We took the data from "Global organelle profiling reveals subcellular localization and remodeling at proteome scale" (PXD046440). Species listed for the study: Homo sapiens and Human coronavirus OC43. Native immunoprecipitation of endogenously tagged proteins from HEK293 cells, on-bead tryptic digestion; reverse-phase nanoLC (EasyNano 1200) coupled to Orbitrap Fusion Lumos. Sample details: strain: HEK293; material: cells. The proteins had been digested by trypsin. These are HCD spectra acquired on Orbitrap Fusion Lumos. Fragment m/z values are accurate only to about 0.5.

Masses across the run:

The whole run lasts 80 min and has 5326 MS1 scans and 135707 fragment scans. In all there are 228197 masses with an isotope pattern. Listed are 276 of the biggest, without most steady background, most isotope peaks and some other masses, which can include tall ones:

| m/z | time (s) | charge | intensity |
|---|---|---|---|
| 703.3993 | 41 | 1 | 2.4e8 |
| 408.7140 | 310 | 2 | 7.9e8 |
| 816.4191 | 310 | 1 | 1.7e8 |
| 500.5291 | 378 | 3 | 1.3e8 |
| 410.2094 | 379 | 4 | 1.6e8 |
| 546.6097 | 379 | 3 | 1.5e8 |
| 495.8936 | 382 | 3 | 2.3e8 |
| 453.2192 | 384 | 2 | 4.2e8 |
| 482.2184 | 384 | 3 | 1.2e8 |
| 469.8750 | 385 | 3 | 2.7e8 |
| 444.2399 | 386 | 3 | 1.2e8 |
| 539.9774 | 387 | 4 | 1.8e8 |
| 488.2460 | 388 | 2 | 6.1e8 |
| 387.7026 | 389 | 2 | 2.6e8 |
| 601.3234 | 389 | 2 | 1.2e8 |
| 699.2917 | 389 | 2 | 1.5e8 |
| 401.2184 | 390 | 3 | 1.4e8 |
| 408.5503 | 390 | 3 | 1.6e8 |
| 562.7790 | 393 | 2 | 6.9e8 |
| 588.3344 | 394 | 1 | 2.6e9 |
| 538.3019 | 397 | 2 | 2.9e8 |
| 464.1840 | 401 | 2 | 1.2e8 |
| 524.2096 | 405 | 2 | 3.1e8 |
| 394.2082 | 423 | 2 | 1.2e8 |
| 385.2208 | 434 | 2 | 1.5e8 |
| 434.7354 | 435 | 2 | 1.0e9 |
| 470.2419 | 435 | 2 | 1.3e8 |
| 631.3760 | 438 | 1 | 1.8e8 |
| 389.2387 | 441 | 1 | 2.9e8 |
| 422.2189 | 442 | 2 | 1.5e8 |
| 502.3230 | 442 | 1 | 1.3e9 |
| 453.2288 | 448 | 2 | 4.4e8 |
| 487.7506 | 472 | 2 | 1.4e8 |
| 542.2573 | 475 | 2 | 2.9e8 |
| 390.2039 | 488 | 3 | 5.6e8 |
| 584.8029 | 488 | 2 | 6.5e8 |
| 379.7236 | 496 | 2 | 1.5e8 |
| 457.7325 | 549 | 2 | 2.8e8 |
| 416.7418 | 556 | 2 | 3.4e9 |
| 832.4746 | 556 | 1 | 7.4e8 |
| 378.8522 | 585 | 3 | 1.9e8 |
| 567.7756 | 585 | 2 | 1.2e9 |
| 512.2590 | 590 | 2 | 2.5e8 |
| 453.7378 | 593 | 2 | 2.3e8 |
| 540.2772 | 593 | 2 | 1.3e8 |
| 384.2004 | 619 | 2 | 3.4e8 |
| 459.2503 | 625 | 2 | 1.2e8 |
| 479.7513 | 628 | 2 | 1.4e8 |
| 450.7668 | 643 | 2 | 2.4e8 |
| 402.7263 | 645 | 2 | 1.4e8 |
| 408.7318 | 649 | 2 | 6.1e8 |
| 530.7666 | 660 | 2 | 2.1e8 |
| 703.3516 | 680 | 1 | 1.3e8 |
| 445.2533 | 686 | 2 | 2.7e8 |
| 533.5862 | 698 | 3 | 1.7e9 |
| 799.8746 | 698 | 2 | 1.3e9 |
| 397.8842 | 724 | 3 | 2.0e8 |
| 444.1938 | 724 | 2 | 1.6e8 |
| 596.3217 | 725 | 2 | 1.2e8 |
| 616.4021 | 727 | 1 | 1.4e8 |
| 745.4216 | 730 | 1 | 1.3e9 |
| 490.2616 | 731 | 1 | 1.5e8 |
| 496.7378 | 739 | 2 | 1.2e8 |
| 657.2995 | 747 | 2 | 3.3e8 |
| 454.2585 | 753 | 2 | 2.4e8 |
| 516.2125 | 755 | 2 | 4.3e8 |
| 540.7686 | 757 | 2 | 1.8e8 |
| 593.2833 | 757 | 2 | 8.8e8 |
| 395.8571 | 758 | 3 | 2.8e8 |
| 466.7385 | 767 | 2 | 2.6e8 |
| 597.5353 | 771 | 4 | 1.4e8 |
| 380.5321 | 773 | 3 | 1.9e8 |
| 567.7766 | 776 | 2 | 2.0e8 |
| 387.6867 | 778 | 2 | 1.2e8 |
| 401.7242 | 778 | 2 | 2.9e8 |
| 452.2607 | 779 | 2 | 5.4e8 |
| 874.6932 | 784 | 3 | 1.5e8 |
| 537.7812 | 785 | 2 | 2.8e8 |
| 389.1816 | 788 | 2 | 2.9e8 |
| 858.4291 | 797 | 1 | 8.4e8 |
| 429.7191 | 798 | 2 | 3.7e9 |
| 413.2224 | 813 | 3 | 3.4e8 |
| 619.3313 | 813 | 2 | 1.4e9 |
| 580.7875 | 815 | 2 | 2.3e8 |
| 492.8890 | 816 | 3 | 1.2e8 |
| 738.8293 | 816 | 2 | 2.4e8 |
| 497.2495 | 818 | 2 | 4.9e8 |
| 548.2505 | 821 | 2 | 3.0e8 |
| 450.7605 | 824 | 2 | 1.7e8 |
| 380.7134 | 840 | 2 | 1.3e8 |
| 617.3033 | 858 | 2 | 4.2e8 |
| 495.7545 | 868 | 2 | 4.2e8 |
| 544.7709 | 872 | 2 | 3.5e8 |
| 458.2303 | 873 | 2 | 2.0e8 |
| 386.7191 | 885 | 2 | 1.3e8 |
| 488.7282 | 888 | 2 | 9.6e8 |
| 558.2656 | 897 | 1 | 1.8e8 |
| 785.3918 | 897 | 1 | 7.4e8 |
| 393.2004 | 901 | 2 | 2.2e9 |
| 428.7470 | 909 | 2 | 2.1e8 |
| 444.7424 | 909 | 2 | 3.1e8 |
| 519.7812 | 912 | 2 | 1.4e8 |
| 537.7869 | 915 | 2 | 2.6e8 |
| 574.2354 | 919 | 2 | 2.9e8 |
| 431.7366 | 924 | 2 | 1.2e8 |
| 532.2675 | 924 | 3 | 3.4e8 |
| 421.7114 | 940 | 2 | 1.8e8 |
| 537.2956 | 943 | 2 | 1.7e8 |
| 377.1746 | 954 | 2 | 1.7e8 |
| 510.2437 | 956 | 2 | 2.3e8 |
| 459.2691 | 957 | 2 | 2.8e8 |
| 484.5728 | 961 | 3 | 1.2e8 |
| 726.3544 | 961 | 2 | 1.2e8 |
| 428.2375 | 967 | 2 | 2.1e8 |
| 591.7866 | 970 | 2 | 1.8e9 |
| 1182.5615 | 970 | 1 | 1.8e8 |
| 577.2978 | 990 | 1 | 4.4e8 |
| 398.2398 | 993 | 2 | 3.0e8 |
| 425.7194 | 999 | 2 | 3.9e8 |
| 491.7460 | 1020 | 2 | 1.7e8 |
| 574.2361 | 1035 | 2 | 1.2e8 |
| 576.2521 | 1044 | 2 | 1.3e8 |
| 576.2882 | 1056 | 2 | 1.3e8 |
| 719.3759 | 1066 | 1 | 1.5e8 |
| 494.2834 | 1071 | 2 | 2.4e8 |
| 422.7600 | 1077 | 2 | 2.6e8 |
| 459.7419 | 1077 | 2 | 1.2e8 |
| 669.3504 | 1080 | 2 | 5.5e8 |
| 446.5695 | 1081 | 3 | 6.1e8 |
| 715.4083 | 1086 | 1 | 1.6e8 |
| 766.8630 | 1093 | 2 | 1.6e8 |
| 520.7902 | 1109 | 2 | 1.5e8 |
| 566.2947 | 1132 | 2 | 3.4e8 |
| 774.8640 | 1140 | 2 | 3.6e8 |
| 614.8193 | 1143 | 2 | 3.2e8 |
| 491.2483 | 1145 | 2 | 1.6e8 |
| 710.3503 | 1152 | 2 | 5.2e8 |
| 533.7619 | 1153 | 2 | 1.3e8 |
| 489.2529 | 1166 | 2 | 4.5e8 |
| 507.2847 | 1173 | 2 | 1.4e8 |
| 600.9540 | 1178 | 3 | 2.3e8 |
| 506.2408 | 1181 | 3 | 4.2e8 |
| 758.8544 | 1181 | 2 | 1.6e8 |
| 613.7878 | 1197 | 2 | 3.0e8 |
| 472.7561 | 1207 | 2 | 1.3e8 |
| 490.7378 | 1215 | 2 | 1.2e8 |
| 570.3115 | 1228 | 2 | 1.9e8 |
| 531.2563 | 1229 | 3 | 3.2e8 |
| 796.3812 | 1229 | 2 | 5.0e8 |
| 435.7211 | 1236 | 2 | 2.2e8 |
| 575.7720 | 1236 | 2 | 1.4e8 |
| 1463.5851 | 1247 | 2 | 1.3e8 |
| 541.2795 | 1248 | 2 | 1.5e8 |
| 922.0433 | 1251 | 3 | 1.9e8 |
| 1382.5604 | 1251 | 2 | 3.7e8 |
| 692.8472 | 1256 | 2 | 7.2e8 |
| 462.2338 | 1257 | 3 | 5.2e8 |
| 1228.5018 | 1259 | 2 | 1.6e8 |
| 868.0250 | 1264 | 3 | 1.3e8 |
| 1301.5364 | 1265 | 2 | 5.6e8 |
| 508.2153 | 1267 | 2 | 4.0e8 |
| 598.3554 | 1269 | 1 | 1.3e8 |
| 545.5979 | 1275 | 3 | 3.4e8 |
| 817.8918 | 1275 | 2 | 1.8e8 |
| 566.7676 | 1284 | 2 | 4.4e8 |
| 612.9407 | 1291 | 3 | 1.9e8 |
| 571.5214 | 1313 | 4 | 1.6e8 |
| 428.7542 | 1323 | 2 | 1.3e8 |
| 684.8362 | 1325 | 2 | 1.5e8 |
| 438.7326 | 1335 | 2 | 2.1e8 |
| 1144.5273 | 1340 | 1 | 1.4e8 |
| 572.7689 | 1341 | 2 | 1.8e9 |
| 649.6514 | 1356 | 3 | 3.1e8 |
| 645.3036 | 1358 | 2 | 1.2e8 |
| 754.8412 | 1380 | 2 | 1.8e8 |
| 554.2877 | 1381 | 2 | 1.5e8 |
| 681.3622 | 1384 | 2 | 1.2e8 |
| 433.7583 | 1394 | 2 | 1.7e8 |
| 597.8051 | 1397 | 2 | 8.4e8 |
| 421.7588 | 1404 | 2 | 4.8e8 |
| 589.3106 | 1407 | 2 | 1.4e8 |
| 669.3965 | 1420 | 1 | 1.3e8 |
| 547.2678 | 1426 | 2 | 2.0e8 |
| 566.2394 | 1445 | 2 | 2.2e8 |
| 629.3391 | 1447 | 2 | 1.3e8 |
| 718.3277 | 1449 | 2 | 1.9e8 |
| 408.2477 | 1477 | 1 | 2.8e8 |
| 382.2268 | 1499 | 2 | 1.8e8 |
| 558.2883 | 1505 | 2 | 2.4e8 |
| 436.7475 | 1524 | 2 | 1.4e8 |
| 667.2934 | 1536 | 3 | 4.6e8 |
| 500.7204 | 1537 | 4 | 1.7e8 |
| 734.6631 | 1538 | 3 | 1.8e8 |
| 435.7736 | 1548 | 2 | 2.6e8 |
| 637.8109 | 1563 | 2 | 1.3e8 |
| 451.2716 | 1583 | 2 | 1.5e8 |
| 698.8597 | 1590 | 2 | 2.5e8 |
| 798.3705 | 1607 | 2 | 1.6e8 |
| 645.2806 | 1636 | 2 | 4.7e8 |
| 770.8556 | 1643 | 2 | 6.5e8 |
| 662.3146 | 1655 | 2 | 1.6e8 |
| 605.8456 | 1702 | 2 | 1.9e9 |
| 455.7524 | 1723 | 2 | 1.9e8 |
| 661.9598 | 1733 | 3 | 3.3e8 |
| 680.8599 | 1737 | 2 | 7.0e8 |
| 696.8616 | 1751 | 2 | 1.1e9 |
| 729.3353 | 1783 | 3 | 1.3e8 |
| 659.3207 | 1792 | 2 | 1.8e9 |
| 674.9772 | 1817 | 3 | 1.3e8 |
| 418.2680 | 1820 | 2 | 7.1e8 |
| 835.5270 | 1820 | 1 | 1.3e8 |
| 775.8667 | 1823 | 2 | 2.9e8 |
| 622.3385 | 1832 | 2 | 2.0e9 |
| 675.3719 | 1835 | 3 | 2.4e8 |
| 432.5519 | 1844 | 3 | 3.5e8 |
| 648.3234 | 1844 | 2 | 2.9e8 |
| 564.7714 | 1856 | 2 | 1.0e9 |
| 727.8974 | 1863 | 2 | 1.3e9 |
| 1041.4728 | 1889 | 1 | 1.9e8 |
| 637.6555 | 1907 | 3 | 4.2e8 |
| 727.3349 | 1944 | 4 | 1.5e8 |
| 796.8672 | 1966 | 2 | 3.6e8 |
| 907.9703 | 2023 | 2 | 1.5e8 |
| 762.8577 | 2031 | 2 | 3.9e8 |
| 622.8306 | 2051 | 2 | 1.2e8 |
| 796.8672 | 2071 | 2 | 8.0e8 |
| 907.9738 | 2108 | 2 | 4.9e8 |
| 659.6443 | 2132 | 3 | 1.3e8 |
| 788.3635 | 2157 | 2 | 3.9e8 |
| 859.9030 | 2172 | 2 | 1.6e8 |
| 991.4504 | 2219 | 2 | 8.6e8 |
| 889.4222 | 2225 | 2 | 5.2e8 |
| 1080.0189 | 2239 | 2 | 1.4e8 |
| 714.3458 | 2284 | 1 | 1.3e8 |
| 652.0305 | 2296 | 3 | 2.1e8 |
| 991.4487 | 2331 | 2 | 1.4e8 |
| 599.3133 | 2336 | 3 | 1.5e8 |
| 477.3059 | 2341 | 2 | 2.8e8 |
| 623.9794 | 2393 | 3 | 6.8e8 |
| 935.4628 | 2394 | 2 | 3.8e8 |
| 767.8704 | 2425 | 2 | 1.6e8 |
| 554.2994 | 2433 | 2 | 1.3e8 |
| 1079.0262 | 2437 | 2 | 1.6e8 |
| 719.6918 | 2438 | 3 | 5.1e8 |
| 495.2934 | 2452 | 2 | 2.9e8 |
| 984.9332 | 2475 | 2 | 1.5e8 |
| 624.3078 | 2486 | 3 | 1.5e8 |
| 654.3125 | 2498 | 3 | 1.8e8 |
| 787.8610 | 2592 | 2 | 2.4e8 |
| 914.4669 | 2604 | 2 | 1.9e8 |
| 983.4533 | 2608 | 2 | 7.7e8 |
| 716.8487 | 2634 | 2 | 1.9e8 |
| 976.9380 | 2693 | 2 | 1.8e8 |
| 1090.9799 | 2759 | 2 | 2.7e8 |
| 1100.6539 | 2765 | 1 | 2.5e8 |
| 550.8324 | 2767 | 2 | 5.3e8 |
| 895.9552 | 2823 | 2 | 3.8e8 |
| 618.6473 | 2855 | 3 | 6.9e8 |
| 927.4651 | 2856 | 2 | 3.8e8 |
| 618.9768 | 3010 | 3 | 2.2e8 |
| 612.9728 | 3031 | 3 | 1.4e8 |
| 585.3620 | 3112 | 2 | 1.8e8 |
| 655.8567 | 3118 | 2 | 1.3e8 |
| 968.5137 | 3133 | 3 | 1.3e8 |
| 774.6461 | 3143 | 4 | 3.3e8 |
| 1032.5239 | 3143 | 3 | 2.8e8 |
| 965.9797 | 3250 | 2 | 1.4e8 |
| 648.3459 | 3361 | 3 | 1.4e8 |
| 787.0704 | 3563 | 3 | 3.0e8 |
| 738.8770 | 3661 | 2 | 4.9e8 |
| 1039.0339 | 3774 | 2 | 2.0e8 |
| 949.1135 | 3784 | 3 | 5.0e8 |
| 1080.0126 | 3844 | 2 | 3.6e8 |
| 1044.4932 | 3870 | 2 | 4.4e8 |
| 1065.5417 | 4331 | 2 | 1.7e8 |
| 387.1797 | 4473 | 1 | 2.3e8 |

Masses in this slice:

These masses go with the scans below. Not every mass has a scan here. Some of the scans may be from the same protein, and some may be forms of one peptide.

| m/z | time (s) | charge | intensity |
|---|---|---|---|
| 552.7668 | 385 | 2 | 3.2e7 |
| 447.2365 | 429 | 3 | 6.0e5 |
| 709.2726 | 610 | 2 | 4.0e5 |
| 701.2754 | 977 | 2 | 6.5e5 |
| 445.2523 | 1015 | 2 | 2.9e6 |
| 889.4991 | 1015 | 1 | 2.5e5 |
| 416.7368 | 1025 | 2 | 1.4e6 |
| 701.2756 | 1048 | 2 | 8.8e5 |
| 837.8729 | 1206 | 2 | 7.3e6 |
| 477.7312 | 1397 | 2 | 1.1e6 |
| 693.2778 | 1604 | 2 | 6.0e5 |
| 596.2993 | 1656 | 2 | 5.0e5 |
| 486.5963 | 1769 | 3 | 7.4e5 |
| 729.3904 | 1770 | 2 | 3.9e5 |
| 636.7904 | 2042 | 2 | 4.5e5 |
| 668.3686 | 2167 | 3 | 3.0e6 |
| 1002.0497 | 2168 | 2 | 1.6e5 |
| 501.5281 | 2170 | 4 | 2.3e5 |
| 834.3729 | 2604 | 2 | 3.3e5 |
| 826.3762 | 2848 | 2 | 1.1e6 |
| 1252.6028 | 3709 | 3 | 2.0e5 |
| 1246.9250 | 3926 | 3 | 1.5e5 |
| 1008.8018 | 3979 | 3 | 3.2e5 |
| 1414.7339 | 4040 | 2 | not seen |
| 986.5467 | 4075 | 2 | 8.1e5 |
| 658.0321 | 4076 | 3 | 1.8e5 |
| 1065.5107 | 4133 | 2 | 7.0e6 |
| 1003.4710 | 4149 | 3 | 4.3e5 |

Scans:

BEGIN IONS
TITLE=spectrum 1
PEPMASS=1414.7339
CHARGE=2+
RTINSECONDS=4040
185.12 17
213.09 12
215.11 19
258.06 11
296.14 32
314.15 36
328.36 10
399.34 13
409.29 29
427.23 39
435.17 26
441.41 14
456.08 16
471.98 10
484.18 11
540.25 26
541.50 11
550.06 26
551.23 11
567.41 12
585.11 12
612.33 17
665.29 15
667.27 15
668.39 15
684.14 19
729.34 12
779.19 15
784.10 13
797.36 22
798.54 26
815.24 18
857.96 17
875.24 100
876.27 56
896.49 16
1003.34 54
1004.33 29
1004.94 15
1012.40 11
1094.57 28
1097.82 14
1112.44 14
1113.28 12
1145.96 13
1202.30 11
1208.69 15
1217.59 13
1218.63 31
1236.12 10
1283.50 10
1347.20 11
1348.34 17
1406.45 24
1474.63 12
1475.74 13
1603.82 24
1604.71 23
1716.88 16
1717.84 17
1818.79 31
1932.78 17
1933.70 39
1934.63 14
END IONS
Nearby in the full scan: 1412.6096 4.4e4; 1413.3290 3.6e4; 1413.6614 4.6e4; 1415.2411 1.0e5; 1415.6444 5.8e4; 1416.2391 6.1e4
Ion assignments:
435.17 → y3 +C[Carbamidomethyl]QK
550.06 → y4 +D
665.29 → y5 +D
875.24 → y7 +PL
1003.34 → y8 +K
1217.59 → y10 +TI
1474.63 → y12 +QE
1716.88 → y14 +IE
1932.78 → y16 +DT
213.09 → b2 +LV
314.15 → b3 +T
427.23 → b4 +L
540.25 → b5 +L
668.39 → b6 +Q
797.36 → b7 +E
896.49 → b8 +V
1112.44 → b10 +DT
258.06 → y2-NH3
296.14 → b3-H2O
409.29 → b4-H2O
1094.57 → b10-H2O
1208.69 → b11-NH3
185.12 → a2
551.23 → y4 13C
876.27 → y7 13C
1004.33 → y8 13C
1113.28 → b10 13C
1475.74 → y12 13C
1717.84 → y14 13C
Candidates:
1. LVTLLQEVDTIEQETIKPLDDC[Carbamidomethyl]QK (99%)

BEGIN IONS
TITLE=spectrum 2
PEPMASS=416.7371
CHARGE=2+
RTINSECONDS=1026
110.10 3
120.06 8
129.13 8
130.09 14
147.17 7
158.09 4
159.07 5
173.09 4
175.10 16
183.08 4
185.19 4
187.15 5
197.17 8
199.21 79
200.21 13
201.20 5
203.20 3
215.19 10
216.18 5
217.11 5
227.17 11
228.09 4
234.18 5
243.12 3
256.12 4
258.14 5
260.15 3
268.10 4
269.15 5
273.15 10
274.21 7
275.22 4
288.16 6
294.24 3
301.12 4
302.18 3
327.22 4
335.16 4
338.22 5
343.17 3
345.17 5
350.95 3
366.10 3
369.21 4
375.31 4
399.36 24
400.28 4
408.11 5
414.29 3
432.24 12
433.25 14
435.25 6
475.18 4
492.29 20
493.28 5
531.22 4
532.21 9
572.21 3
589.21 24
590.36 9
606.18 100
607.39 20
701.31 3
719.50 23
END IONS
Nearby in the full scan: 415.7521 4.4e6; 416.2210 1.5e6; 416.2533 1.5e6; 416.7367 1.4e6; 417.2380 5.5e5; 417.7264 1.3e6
Ion assignments:
175.10 → y1 +R
338.22 → y2 +Y
435.25 → y3 +P
492.29 → y4 +G
606.18 → y5 +N
719.50 → y6 +I
227.17 → b2 +LI
158.09 → y1-NH3
589.21 → y5-NH3
199.21 → a2
493.28 → y4 13C
590.36 → y5-NH3 13C
Candidates:
1. LINGPYR (99%)

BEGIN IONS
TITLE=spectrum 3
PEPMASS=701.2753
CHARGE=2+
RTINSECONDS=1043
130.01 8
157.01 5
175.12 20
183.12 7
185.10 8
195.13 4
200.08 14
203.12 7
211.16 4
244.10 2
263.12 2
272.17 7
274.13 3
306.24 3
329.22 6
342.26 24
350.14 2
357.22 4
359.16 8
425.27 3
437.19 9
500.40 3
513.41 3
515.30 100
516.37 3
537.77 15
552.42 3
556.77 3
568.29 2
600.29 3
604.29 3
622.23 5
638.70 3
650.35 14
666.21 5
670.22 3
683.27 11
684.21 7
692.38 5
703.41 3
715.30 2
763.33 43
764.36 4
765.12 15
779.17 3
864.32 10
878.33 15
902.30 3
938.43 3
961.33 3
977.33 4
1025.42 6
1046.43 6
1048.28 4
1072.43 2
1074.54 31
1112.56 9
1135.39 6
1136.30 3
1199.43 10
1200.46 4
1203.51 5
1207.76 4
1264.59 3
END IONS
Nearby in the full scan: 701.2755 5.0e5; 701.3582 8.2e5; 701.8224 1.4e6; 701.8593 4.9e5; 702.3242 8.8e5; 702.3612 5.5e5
Ion assignments:
306.24 → y2 +MR
437.19 → y3 +M
666.21 → y5 +ND
763.33 → y6 +P
878.33 → y7 +D
1025.42 → y8 +M[Oxidation]
1112.56 → y9 +S
556.77 → y9++
1199.43 → y10 +S
600.29 → y10++
203.12 → b2 +TT
157.01 → y1-H2O
185.10 → b2-H2O
272.17 → b3-H2O
359.16 → b4-H2O
175.12 → y1 or a2
692.38 → parent-H2O++
764.36 → y6 13C
1200.46 → y10 13C
Candidates:
1. TTSSM[Oxidation]DPNDMMR (99%)

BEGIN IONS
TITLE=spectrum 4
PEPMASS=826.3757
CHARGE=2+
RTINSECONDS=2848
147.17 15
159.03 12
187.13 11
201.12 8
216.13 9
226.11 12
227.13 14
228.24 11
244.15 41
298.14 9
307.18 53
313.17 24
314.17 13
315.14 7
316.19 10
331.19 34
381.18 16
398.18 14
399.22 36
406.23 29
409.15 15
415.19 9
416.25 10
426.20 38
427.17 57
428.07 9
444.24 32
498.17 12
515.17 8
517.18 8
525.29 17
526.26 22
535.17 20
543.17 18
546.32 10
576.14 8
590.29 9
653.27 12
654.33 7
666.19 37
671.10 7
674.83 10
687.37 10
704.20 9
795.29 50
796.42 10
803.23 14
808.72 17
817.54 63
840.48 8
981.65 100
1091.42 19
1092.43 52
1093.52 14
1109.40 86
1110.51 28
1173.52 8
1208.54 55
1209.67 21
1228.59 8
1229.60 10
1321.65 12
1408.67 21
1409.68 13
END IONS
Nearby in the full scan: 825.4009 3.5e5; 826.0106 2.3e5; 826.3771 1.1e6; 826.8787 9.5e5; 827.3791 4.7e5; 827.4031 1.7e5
Ion assignments:
147.17 → y1 +K
307.18 → y2 +C[Carbamidomethyl]
406.23 → y3 +V
535.17 → y4 +E
666.19 → y5 +M
795.29 → y6 +E
398.18 → y6++
981.65 → y7 +W
1109.40 → y8 +Q
1208.54 → y9 +V
1321.65 → y10 +L
1408.67 → y11 +S
244.15 → b2 +QD
331.19 → b3 +S
444.24 → b4 +L
543.17 → b5 +V
671.10 → b6 +Q
517.18 → y4-H2O
1091.42 → y8-H2O
226.11 → b2-H2O
227.13 → b2-NH3
313.17 → b3-H2O
426.20 → b4-H2O
427.17 → b4-NH3
525.29 → b5-H2O
526.26 → b5-NH3
653.27 → b6-H2O
840.48 → b7-NH3
1228.59 → b10-H2O
1229.60 → b10-NH3
216.13 → a2
416.25 → a4
515.17 → a5
817.54 → parent-H2O++
159.03 → immonium W
428.07 → b4-NH3 13C
796.42 → y6 13C
1110.51 → y8 13C
1209.67 → y9 13C
1409.68 → y11 13C
Candidates:
1. QDSLVQWEMEVC[Carbamidomethyl]K (99%)

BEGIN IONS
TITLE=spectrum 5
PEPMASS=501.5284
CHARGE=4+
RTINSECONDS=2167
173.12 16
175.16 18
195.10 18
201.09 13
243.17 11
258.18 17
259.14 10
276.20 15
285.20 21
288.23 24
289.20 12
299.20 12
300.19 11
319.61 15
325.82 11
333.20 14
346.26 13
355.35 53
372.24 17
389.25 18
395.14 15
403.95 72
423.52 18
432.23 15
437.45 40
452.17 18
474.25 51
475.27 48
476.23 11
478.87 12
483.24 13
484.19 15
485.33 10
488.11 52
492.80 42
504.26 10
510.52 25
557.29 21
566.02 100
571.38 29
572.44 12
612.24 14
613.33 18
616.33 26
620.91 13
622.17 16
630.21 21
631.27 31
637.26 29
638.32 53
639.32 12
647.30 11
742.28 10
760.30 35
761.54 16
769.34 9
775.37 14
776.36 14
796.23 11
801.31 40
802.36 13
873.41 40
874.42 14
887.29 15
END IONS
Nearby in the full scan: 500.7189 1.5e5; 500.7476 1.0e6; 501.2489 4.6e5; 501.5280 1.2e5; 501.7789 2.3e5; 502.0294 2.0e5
Ion assignments:
276.20 → y2 +EK
389.25 → y3 +I
631.27 → y5 +EL
760.30 → y6 +E
873.41 → y7 +I
437.45 → y7++
769.34 → y13++
395.14 → b4
355.35 → b7++ +ASR
403.95 → b8++ +P
452.17 → b9++ +P
566.02 → b11++ +VQ
492.80 → b10-H2O++
195.10 → b2 or y3++
613.33 → y5-H2O or b12-H2O++
742.28 → y6-H2O or b14-H2O++
874.42 → y7 13C
Candidates:
1. HGTVASRPPVQIEELIEK (99%)

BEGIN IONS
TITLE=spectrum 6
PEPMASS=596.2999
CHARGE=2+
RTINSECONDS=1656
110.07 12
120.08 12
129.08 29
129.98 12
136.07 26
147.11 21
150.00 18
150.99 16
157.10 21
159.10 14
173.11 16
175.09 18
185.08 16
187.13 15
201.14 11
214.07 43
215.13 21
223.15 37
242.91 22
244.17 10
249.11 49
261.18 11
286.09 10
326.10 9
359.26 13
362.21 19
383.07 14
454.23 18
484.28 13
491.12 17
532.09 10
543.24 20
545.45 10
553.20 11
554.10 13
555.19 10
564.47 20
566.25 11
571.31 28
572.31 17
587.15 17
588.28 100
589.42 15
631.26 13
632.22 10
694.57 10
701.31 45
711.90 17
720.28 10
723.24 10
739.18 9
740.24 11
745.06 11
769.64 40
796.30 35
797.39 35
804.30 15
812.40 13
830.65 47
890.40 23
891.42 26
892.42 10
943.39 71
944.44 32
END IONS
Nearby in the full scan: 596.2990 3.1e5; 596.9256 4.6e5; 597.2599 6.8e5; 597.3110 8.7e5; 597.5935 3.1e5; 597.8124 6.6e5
Ion assignments:
147.11 → y1 +K
588.28 → y5
943.39 → y8 +LEL
249.11 → b2 +TM[Oxidation]
362.21 → b3 +L
129.08 → y1-H2O
571.31 → y5-NH3
812.40 → y7-H2O
491.12 → b4 or y4
701.31 → y6 or b6
589.42 → y5 13C
Candidates:
1. TM[Oxidation]LELPDQTK (99%)

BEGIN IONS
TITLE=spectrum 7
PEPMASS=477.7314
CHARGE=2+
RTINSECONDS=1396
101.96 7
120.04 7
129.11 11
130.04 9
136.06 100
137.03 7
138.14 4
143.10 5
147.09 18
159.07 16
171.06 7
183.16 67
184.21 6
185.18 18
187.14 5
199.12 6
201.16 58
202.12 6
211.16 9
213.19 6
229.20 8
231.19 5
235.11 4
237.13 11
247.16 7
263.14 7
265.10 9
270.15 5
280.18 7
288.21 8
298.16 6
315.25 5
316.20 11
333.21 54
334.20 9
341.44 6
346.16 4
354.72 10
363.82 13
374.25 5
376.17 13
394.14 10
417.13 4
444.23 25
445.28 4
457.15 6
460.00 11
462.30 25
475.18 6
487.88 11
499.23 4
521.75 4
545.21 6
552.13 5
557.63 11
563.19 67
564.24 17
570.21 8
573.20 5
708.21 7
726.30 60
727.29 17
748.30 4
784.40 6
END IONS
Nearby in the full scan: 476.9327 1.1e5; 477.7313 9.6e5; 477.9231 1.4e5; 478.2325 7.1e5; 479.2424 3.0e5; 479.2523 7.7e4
Ion assignments:
147.09 → y1 +K
333.21 → y2 +W
462.30 → y3 +E
563.19 → y4 +T
726.30 → y5 +Y
363.82 → y5++
229.20 → b2 +EV
129.11 → y1-H2O
315.25 → y2-H2O
316.20 → y2-NH3
444.23 → y3-H2O
545.21 → y4-H2O
354.72 → y5-H2O++
211.16 → b2-H2O
374.25 → b3-H2O
475.18 → b4-H2O
101.96 → a1
201.16 → a2
136.06 → immonium Y
159.07 → immonium W
564.24 → y4 13C
727.29 → y5 13C
Candidates:
1. EVYTEWK (99%)

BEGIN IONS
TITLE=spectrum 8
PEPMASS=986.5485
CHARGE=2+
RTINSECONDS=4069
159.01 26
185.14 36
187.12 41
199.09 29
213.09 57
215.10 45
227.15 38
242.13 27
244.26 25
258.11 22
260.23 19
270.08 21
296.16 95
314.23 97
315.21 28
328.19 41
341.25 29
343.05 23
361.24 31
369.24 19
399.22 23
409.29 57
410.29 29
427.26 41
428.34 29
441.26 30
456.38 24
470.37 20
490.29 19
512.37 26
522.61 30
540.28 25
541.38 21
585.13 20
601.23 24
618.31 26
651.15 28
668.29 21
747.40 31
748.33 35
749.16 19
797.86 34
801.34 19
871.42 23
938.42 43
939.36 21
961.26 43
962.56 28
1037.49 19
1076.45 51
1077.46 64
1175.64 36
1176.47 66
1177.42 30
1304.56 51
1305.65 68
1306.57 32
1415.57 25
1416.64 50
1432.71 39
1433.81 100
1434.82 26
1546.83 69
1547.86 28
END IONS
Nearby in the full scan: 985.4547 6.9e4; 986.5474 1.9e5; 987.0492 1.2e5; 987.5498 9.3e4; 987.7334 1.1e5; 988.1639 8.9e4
Compared with scan 1, the neutral mass is about 856.37 Da lighter. Recurring here: scan 1's b2, b3, b4, b5 and b6. Shifted by that mass: that scan's y10 to 361.24 (y3 here), y12 to 618.31 (y5 here), y16 to 1076.45 (y9 here).
Ion assignments:
260.23 → y2 +IK
361.24 → y3 +T
490.29 → y4 +E
618.31 → y5 +Q
747.40 → y6 +E
961.26 → y8 +TI
1076.45 → y9 +D
1175.64 → y10 +V
1304.56 → y11 +E
1432.71 → y12 +Q
213.09 → b2 +LV
314.23 → b3 +T
427.26 → b4 +L
540.28 → b5 +L
668.29 → b6 +Q
242.13 → y2-H2O
601.23 → y5-NH3
1415.57 → y12-NH3
296.16 → b3-H2O
409.29 → b4-H2O
185.14 → a2
399.22 → a4
512.37 → a5
Candidates:
1. LVTLLQEVDTIEQETIK (99%)

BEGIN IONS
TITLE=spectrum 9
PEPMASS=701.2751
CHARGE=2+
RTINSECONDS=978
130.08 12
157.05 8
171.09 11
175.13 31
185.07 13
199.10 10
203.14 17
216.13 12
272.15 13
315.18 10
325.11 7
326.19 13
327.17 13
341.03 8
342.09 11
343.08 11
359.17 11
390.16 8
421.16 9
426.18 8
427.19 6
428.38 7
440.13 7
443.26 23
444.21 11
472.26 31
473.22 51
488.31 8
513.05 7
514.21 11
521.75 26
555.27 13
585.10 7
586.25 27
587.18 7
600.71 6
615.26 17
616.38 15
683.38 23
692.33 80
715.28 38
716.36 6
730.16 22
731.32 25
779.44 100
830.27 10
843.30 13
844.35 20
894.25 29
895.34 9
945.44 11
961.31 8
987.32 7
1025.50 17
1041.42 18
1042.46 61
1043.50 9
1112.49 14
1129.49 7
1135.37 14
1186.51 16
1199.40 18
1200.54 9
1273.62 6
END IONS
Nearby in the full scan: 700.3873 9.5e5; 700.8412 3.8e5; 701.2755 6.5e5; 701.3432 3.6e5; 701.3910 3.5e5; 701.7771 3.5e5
Same precursor as scan 3. A modification may sit on another residue here, which would move the fragments between the two sites. Recurring here: scan 3's b2, y8, y9 and y10.
Ion assignments:
779.44 → y6
390.16 → y6++
894.25 → y7 +D
1025.50 → y8 +M
1112.49 → y9 +S
1199.40 → y10 +S
203.14 → b2 +TT
157.05 → y1-H2O
185.07 → b2-H2O
272.15 → b3-H2O
359.17 → b4-H2O
175.13 → y1 or a2
692.33 → parent-H2O++
895.34 → y7 13C
1200.54 → y10 13C
Candidates:
1. TTSSMDPNDM[Oxidation]MR (50%)
2. TTSSMDPNDMM[Oxidation]R (50%)

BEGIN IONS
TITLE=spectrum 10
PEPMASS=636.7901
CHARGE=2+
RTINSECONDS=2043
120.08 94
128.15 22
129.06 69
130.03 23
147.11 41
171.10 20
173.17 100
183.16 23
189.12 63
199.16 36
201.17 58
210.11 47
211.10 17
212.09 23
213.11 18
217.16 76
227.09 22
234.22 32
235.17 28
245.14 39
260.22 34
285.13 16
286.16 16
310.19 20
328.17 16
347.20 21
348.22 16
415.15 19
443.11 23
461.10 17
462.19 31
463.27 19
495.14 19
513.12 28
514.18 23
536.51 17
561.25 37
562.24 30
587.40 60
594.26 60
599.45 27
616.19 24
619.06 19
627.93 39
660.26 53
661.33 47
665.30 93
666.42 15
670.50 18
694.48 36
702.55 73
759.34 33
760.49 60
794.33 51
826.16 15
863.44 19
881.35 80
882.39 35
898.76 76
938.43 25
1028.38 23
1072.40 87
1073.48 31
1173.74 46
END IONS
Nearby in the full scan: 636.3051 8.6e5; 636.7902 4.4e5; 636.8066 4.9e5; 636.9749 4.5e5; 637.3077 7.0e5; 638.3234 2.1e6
Ion assignments:
147.11 → y1 +K
260.22 → y2 +L
594.26 → y5 +GNY
665.30 → y6 +A
794.33 → y7 +E
881.35 → y8 +S
1028.38 → y9 +F
245.14 → b2 +ED
129.06 → y1-H2O
863.44 → y8-H2O
227.09 → b2-H2O
461.10 → b4-H2O
217.16 → a2
627.93 → parent-H2O++
120.08 → immonium F
666.42 → y6 13C
882.39 → y8 13C
Candidates:
1. EDFSEAGNYLK (99%)

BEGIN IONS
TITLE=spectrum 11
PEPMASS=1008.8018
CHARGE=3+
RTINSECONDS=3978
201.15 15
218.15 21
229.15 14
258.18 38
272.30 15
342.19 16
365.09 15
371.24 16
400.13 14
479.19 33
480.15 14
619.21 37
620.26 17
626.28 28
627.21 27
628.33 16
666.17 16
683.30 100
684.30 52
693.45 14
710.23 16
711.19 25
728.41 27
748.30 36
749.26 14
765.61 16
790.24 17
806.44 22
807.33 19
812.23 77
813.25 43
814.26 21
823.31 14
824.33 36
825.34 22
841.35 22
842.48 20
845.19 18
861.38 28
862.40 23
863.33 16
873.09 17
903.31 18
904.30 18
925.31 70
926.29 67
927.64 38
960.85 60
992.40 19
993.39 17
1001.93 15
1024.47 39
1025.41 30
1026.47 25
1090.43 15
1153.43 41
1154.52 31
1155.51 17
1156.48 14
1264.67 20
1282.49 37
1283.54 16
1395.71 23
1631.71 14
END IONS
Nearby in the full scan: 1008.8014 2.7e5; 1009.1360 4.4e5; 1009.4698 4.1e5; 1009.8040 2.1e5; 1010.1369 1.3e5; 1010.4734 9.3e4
Ion assignments:
218.15 → y2 +AK
365.09 → y3 +M[Oxidation]
479.19 → y4 +N
626.28 → y5 +F
683.30 → y6 +G
812.23 → y7 +E
925.31 → y8 +L
1024.47 → y9 +V
1153.43 → y10 +E
229.15 → b2 +LD
342.19 → b3 +L
728.41 → b7
841.35 → b8 +L
666.17 → y6-NH3
710.23 → b7-H2O
711.19 → b7-NH3
823.31 → b8-H2O
824.33 → b8-NH3
927.64 → b17-H2O++
201.15 → a2 or y2-NH3
1264.67 → b23-H2O++ or y11-NH3
480.15 → y4 13C
684.30 → y6 13C
813.25 → y7 13C
825.34 → b8-NH3 13C
1025.41 → y9 13C
1154.52 → y10 13C
Candidates:
1. LDLNGNTLGEEGC[Carbamidomethyl]EQLQEVLEGFNM[Oxidation]AK (99%)

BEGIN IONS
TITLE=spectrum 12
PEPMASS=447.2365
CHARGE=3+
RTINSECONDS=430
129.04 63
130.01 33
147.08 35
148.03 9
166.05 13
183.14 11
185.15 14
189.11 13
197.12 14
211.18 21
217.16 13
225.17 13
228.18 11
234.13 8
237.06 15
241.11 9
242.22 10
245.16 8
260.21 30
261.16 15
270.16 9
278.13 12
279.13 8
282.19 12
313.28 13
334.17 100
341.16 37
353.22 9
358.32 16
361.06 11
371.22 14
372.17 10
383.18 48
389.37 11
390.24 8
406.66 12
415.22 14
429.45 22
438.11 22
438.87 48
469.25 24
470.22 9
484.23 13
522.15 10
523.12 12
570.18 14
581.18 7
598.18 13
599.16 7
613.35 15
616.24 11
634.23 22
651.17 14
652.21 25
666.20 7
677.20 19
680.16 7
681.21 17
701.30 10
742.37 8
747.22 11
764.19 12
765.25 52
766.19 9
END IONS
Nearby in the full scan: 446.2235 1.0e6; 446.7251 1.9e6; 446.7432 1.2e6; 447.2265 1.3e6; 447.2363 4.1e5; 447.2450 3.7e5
Ion assignments:
147.08 → y1 +K
234.13 → y2 +S
371.22 → y3 +H
484.23 → y4 +L
613.35 → y5 +E
742.37 → y6 +E
334.17 → y8+++ +QE
228.18 → b2 +RA
341.16 → b3 +L
469.25 → b4 +Q
581.18 → b5-NH3
129.04 → a1 or y1-H2O
470.22 → b4 13C
Candidates:
1. RALQEEELHSK (99%)

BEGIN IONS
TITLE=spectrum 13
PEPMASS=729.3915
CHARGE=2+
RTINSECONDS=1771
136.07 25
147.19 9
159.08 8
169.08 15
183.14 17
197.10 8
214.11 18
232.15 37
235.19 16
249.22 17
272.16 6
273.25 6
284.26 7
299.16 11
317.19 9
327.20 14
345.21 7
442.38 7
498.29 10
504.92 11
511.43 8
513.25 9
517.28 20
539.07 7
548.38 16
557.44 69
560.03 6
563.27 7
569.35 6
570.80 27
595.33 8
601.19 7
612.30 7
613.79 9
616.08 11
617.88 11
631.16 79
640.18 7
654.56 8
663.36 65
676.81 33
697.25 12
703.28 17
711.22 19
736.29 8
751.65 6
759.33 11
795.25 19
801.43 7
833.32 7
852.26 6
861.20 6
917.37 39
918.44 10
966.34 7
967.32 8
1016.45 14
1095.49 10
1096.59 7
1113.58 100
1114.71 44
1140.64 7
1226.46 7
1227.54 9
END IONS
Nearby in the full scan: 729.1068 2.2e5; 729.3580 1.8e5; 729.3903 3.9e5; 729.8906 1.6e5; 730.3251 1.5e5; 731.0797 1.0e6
Ion assignments:
147.19 → y1 +K
284.26 → y2 +H
513.25 → y4 +QT
612.30 → y5 +V
759.33 → y6 +F
917.37 → y8 +GT
1016.45 → y9 +V
1113.58 → y10 +P
557.44 → y10++
613.79 → y11++ +L
232.15 → b3 +SGS
345.21 → b4 +L
595.33 → y5-NH3
1095.49 → y10-H2O
548.38 → y10-H2O++
676.81 → y13-H2O++
214.11 → b3-H2O
327.20 → b4-H2O
317.19 → a4
918.44 → y8 13C
1114.71 → y10 13C
Candidates:
1. SGSLPVGTFVQTHK (99%)

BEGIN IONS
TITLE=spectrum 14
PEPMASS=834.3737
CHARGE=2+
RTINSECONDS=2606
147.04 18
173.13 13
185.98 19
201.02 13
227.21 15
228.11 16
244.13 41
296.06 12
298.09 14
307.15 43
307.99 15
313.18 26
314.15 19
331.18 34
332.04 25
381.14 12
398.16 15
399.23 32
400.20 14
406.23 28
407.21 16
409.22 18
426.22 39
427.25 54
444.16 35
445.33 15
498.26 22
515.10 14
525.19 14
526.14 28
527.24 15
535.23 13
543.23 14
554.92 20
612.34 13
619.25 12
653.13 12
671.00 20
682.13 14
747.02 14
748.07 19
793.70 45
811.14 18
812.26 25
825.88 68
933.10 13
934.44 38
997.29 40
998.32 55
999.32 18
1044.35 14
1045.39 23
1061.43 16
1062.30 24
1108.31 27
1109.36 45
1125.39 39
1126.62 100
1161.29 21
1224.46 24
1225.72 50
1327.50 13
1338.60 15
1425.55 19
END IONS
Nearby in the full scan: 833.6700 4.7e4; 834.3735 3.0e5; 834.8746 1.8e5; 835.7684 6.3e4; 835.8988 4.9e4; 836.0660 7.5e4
Compared with scan 4, this peptide measures about 16.00 Da heavier. The peaks in common include that scan's b2, b3, b4, b5, y1, y2, y3 and y4. Moved by the same mass: scan 4's y5 to 682.13, y6 to 811.14, y7 to 997.29, y8 to 1125.39, y9 to 1224.46.
Ion assignments:
147.04 → y1 +K
307.15 → y2 +C[Carbamidomethyl]
406.23 → y3 +V
535.23 → y4 +E
682.13 → y5 +M[Oxidation]
811.14 → y6 +E
997.29 → y7 +W
1125.39 → y8 +Q
1224.46 → y9 +V
244.13 → b2 +QD
331.18 → b3 +S
444.16 → b4 +L
543.23 → b5 +V
227.21 → b2-NH3
313.18 → b3-H2O
426.22 → b4-H2O
427.25 → b4-NH3
525.19 → b5-H2O
526.14 → b5-NH3
Candidates:
1. QDSLVQWEM[Oxidation]EVC[Carbamidomethyl]K (99%)

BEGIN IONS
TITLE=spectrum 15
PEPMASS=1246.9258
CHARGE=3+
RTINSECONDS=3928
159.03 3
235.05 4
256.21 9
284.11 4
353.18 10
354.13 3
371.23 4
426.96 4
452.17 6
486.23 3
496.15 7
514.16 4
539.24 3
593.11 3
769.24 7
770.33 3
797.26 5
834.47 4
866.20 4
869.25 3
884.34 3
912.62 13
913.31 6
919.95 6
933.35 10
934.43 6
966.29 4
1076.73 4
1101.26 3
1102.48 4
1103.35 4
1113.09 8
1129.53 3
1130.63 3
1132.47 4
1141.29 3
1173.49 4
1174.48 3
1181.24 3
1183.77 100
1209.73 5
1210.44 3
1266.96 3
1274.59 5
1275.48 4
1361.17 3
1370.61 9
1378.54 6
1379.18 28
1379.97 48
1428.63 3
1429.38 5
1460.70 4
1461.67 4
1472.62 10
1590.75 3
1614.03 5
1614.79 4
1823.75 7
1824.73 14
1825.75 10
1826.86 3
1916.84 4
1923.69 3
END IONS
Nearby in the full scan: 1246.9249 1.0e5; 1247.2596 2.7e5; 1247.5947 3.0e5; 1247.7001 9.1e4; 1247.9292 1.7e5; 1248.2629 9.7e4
Ion assignments:
1102.48 → y10
1173.49 → y11 +A
1460.70 → y13 +WT
1823.75 → y16 +PHE
912.62 → y16++
1181.24 → y21++
1209.73 → y22++ +G
1428.63 → y26++
426.96 → b3 +[Gln->pyro-Glu]-QEW
514.16 → b4 +S
797.26 → b6 +PW
884.34 → b7 +S
1378.54 → b12
1370.61 → y25-NH3++
496.15 → b4-H2O
593.11 → b5-H2O
866.20 → b7-H2O
966.29 → b8-NH3
159.03 → immonium W
1103.35 → y10 13C
1174.48 → y11 13C
1461.67 → y13 13C
Candidates:
1. [Gln->pyro-Glu]-QEWSPWSVPQIGHSTLVPHEWTAGFEGYSLSSR (90%)

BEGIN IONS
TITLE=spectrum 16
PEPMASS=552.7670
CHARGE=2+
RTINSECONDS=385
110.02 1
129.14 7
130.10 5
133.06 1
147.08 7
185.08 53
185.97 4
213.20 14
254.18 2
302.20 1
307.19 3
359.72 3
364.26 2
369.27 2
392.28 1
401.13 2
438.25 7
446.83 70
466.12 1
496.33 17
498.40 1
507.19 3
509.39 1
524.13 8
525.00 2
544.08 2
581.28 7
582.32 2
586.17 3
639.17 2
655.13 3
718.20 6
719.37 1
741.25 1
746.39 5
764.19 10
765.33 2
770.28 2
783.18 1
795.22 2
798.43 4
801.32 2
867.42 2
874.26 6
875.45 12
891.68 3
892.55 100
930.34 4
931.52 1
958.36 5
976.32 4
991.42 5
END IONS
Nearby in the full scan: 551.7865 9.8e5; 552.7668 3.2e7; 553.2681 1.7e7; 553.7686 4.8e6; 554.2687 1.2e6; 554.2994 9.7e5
Ion assignments:
147.08 → y1 +K
307.19 → y2 +C[Carbamidomethyl]
364.26 → y3 +G
524.13 → y4 +C[Carbamidomethyl]
639.17 → y5 +D
892.55 → y7 +PR
446.83 → y7++
991.42 → y8 +V
496.33 → y8++
213.20 → b2 +IV
581.28 → b5 +PRD
798.43 → b7 +C[Carbamidomethyl]G
958.36 → b8 +C[Carbamidomethyl]
129.14 → y1-H2O
507.19 → y4-NH3
874.26 → y7-H2O
875.45 → y7-NH3
185.08 → a2
930.34 → a8
525.00 → y4 13C
582.32 → b5 13C
Candidates:
1. IVPRDC[Carbamidomethyl]GC[Carbamidomethyl]K (99%)

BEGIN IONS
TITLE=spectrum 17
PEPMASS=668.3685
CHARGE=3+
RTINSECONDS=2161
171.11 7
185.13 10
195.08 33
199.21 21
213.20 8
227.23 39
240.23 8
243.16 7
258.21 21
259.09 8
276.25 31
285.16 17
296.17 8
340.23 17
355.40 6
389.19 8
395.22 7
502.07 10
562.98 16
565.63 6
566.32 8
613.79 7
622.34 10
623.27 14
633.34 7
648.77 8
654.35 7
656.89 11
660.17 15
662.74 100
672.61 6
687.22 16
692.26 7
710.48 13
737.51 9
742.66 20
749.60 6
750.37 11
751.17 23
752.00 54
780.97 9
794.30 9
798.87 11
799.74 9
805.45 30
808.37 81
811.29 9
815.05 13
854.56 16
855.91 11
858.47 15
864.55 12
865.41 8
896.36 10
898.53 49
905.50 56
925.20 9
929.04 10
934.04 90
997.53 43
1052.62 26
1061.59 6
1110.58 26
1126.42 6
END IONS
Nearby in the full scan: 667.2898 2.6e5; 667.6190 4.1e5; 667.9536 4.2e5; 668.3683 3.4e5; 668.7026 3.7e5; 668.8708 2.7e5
The same neutral mass as scan 5, at another charge and at about the same time. Shared peaks include scan 5's b4, b7++, b11++, y2 and y3.
Ion assignments:
276.25 → y2 +EK
389.19 → y3 +I
854.56 → y15++
905.50 → y16++ +T
195.08 → b2 +HG
296.17 → b3 +T
395.22 → b4 +V
355.40 → b7++ +ASR
565.63 → b11++
622.34 → b12++ +I
687.22 → b13++ +E
808.37 → b15++ +EL
864.55 → b16++ +I
929.04 → b17++ +E
258.21 → y2-H2O
692.26 → b7-NH3
662.74 → parent-H2O+++
Candidates:
1. HGTVASRPPVQIEELIEK (99%)

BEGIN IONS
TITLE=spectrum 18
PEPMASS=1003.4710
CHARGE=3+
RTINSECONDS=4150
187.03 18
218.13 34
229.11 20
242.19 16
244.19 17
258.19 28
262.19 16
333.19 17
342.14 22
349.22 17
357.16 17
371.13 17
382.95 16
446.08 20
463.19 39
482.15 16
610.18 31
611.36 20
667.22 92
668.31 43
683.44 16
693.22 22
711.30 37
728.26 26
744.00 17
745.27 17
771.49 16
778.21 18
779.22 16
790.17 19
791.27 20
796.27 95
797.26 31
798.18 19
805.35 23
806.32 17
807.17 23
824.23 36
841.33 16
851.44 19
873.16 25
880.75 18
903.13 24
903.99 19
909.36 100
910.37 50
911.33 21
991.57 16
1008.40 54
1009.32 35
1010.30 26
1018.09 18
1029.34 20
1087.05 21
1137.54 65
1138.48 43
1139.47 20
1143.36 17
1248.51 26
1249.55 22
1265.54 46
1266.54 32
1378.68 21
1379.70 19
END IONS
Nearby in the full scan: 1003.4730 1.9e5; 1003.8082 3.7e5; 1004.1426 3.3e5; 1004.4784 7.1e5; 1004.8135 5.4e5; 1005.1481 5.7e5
Against scan 11, the neutral mass is about 15.99 Da lighter. Recurring here: scan 11's b2, b3, b7, b8 and y2. Shifted by that mass: that scan's y3 to 349.22, y4 to 463.19, y5 to 610.18, y6 to 667.22, y7 to 796.27.
Ion assignments:
218.13 → y2 +AK
349.22 → y3 +M
463.19 → y4 +N
610.18 → y5 +F
667.22 → y6 +G
796.27 → y7 +E
909.36 → y8 +L
1008.40 → y9 +V
1137.54 → y10 +E
1265.54 → y11 +Q
1378.68 → y12 +L
991.57 → y17++
229.11 → b2 +LD
342.14 → b3 +L
728.26 → b7
841.33 → b8 +L
446.08 → y4-NH3
778.21 → y7-H2O
711.30 → b7-NH3
1248.51 → y22++ or y11-NH3
668.31 → y6 13C
797.26 → y7 13C
910.37 → y8 13C
1009.32 → y9 13C
1138.48 → y10 13C
1266.54 → y11 13C
1379.70 → y12 13C
Candidates:
1. LDLNGNTLGEEGC[Carbamidomethyl]EQLQEVLEGFNMAK (99%)

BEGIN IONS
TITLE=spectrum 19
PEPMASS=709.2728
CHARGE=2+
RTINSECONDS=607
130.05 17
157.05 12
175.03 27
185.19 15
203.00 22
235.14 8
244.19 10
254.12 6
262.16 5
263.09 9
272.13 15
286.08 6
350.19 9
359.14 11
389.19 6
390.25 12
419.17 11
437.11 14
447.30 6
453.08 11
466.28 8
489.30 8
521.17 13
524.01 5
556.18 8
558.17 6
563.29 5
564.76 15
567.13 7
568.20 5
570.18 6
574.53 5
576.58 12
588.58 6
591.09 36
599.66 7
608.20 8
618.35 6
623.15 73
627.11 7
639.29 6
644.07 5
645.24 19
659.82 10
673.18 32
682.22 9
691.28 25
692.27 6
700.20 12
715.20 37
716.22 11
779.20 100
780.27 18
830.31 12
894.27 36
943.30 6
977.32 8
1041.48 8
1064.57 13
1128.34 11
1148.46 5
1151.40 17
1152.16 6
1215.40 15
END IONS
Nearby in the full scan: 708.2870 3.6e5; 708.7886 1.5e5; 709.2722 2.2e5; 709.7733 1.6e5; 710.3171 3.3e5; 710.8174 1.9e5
Compared with scan 3, this peptide measures about 15.99 Da heavier. The peaks in common include that scan's b2. Moved by the same mass: scan 3's y3 to 453.08, y5 to 682.22, y6 to 779.20, y7 to 894.27, y8 to 1041.48.
Ion assignments:
453.08 → y3 +MM[Oxidation]R
682.22 → y5 +ND
779.20 → y6 +P
390.25 → y6++
894.27 → y7 +D
1041.48 → y8 +M[Oxidation]
521.17 → y8++
1128.34 → y9 +S
564.76 → y9++
1215.40 → y10 +S
608.20 → y10++
203.00 → b2 +TT
524.01 → b5 +SSM[Oxidation]
639.29 → b6 +D
157.05 → y1-H2O
272.13 → b3-H2O
359.14 → b4-H2O
262.16 → a3
175.03 → y1 or a2
700.20 → parent-H2O++
780.27 → y6 13C
Candidates:
1. TTSSM[Oxidation]DPNDMM[Oxidation]R (55%)
2. TTSSM[Oxidation]DPNDM[Oxidation]MR (45%)

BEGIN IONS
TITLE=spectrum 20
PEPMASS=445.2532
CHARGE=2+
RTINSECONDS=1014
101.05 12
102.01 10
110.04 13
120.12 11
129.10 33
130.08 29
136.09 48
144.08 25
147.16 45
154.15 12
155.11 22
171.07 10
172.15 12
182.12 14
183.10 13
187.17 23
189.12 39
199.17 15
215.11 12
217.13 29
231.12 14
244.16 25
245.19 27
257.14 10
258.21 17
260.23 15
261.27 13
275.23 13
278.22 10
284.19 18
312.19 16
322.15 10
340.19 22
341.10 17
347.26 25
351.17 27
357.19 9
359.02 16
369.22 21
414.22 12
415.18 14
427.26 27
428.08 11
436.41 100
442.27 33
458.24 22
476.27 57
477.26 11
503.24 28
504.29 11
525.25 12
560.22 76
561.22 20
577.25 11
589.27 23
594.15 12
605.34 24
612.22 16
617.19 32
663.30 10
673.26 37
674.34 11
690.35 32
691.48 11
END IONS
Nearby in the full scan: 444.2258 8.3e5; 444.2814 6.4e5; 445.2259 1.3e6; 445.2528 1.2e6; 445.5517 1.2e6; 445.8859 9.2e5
Ion assignments:
147.16 → y1 +K
260.23 → y2 +L
347.26 → y3 +S
476.27 → y4 +E
589.27 → y5 +I
690.35 → y6 +T
414.22 → b4
129.10 → y1-H2O
458.24 → y4-H2O
182.12 → b2-H2O
284.19 → b3-NH3
525.25 → b5-H2O
101.05 → a1
172.15 → a2
436.41 → parent-H2O++
477.26 → y4 13C
691.48 → y6 13C
Candidates:
1. QATIESLK (99%)

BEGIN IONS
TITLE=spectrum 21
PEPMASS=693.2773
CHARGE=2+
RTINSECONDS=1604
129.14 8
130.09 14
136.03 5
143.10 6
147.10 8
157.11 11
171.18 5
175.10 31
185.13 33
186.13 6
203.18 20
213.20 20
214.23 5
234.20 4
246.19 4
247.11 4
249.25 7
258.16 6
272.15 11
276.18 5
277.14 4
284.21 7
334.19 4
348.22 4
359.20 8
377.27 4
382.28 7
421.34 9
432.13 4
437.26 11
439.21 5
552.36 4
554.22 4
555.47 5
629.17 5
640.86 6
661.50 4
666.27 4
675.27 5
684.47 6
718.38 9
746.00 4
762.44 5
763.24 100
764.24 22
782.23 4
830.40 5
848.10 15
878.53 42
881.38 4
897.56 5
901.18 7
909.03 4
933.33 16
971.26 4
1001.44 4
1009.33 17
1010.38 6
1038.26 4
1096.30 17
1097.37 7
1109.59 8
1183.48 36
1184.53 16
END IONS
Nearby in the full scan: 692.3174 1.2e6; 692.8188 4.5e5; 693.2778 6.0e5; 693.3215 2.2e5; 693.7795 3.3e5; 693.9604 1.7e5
Relative to scan 3, this peptide measures about 16.00 Da lighter. Recurring here: scan 3's b2, y3, y5, y6 and y7. Shifted by that mass: scan 3's y8 to 1009.33, y9 to 1096.30, y10 to 1183.48.
Ion assignments:
437.26 → y3 +MMR
552.36 → y4 +D
666.27 → y5 +N
763.24 → y6 +P
382.28 → y6++
878.53 → y7 +D
1009.33 → y8 +M
1096.30 → y9 +S
1183.48 → y10 +S
203.18 → b2 +TT
377.27 → b4 +SS
157.11 → y1-H2O
185.13 → b2-H2O
272.15 → b3-H2O
359.20 → b4-H2O
175.10 → y1 or a2
684.47 → parent-H2O++
764.24 → y6 13C
1010.38 → y8 13C
1097.37 → y9 13C
1184.53 → y10 13C
Candidates:
1. TTSSMDPNDMMR (99%)

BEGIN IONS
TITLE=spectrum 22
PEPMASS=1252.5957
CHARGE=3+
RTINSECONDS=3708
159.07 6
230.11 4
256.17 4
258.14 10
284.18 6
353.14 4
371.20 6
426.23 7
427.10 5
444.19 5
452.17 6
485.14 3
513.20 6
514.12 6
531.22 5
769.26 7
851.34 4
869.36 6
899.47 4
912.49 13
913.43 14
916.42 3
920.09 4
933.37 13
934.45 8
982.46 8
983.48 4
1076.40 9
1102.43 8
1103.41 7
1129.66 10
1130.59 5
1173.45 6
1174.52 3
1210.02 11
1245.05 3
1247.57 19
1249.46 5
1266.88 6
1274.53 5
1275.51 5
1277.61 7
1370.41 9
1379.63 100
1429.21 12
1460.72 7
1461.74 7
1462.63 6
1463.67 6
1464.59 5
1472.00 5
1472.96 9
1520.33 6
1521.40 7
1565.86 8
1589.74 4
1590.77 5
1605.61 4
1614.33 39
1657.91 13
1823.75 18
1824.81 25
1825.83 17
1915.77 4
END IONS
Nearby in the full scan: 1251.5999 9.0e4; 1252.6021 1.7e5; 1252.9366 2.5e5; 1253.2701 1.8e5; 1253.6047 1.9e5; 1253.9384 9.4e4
Relative to scan 15, this peptide measures about 17.01 Da heavier. The peaks in common include scan 15's y10, y11, y13, y16 and y16++.
Ion assignments:
769.26 → y7
1102.43 → y10 +GFE
1173.45 → y11 +A
1274.53 → y12 +T
1460.72 → y13 +W
1589.74 → y14 +E
1823.75 → y16 +PH
912.49 → y16++
1472.00 → y27++
258.14 → b2 +QE
913.43 → y25-H2O+++
426.23 → b3-H2O
513.20 → b4-H2O
514.12 → b4-NH3
982.46 → b8-H2O
230.11 → a2
1210.02 → y22++ or y32+++
159.07 → immonium W
1103.41 → y10 13C
1174.52 → y11 13C
1461.74 → y13 13C
1824.81 → y16 13C
Candidates:
1. QEWSPWSVPQIGHSTLVPHEWTAGFEGYSLSSR (90%)

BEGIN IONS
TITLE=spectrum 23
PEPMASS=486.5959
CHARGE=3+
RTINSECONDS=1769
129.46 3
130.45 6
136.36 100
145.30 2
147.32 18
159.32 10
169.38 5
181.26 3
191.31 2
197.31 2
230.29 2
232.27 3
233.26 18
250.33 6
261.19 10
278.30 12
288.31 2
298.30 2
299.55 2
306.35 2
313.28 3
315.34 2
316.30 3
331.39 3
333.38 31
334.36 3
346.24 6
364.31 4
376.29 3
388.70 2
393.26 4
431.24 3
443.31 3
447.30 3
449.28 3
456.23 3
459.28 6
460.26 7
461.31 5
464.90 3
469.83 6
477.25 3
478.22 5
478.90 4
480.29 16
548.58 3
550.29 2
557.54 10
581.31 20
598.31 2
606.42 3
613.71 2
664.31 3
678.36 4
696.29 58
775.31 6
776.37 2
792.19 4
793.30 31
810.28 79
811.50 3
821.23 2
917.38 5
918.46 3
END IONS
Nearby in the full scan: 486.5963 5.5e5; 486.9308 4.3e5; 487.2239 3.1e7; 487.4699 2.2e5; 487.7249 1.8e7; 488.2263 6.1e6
The same neutral mass as scan 13, in a different charge state and at about the same time. Recurring here: that scan's y1, y8 and y10++.
Ion assignments:
147.32 → y1 +K
917.38 → y8
459.28 → y8++
557.54 → y10++ +PV
598.31 → b7
918.46 → y8 13C
Candidates:
1. SGSLPVGTFVQTHK (90%)

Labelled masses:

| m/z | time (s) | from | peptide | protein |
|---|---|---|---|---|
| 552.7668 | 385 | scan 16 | IVPRDC[Carbamidomethyl]GC[Carbamidomethyl]K | - |
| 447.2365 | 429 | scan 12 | RALQEEELHSK | CEP128 |
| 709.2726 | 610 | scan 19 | TTSSM[Oxidation]DPNDMM[Oxidation]R (site uncertain) | MARK1 |
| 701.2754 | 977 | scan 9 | TTSSMDPNDM[Oxidation]MR (site uncertain) | MARK1 |
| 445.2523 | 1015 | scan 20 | QATIESLK | TCEANC2 |
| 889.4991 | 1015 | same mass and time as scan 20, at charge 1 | QATIESLK | TCEANC2 |
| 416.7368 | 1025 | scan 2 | LINGPYR | TCEANC2 |
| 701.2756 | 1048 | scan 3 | TTSSM[Oxidation]DPNDMMR | MARK1 |
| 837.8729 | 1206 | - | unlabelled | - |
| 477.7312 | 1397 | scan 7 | EVYTEWK | TCEANC2 |
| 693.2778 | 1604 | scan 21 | TTSSMDPNDMMR | MARK1 |
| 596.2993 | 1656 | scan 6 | TM[Oxidation]LELPDQTK | TCEANC2 |
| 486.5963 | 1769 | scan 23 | SGSLPVGTFVQTHK | TCEANC2 |
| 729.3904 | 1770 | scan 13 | SGSLPVGTFVQTHK | TCEANC2 |
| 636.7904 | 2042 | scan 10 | EDFSEAGNYLK | TXNDC16 |
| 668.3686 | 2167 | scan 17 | HGTVASRPPVQIEELIEK | CRLF3 |
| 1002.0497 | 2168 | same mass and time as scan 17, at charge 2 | HGTVASRPPVQIEELIEK | CRLF3 |
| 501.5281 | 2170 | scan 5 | HGTVASRPPVQIEELIEK | CRLF3 |
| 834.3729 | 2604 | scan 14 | QDSLVQWEM[Oxidation]EVC[Carbamidomethyl]K | MARK1 |
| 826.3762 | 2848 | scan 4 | QDSLVQWEMEVC[Carbamidomethyl]K | MARK1 |
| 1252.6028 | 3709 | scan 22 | QEWSPWSVPQIGHSTLVPHEWTAGFEGYSLSSR | CRLF3 |
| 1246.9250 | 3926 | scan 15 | [Gln->pyro-Glu]-QEWSPWSVPQIGHSTLVPHEWTAGFEGYSLSSR | CRLF3 |
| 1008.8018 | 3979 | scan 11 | LDLNGNTLGEEGC[Carbamidomethyl]EQLQEVLEGFNM[Oxidation]AK | RANGAP1 |
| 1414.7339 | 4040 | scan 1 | LVTLLQEVDTIEQETIKPLDDC[Carbamidomethyl]QK | CRLF3 |
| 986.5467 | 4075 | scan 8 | LVTLLQEVDTIEQETIK | CRLF3 |
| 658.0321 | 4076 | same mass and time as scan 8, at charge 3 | LVTLLQEVDTIEQETIK | CRLF3 |
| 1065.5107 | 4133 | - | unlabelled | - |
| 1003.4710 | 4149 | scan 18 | LDLNGNTLGEEGC[Carbamidomethyl]EQLQEVLEGFNMAK | RANGAP1 |

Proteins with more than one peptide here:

- Scans 1, 5, 8, 15, 17 and 22: 4 peptides of Cytokine receptor-like factor 3 (CRLF3, Q8IUI8). These scans cover residues 74-97, 174-191 and 257-289 of its 442 residues.
- Scans 2, 6, 7, 13, 20 and 23: 5 peptides of Transcription elongation factor A N-terminal and central domain-containing protein 2 (TCEANC2, Q96MN5). These scans cover residues 27-34, 47-56, 102-108, 166-172 and 194-207 of its 208 residues.
- Scans 3, 4, 9, 14, 19 and 21: 2 peptides of Serine/threonine-protein kinase MARK1 (MARK1, Q9P0L2). These scans cover residues 708-719 and 749-761 of its 795 residues.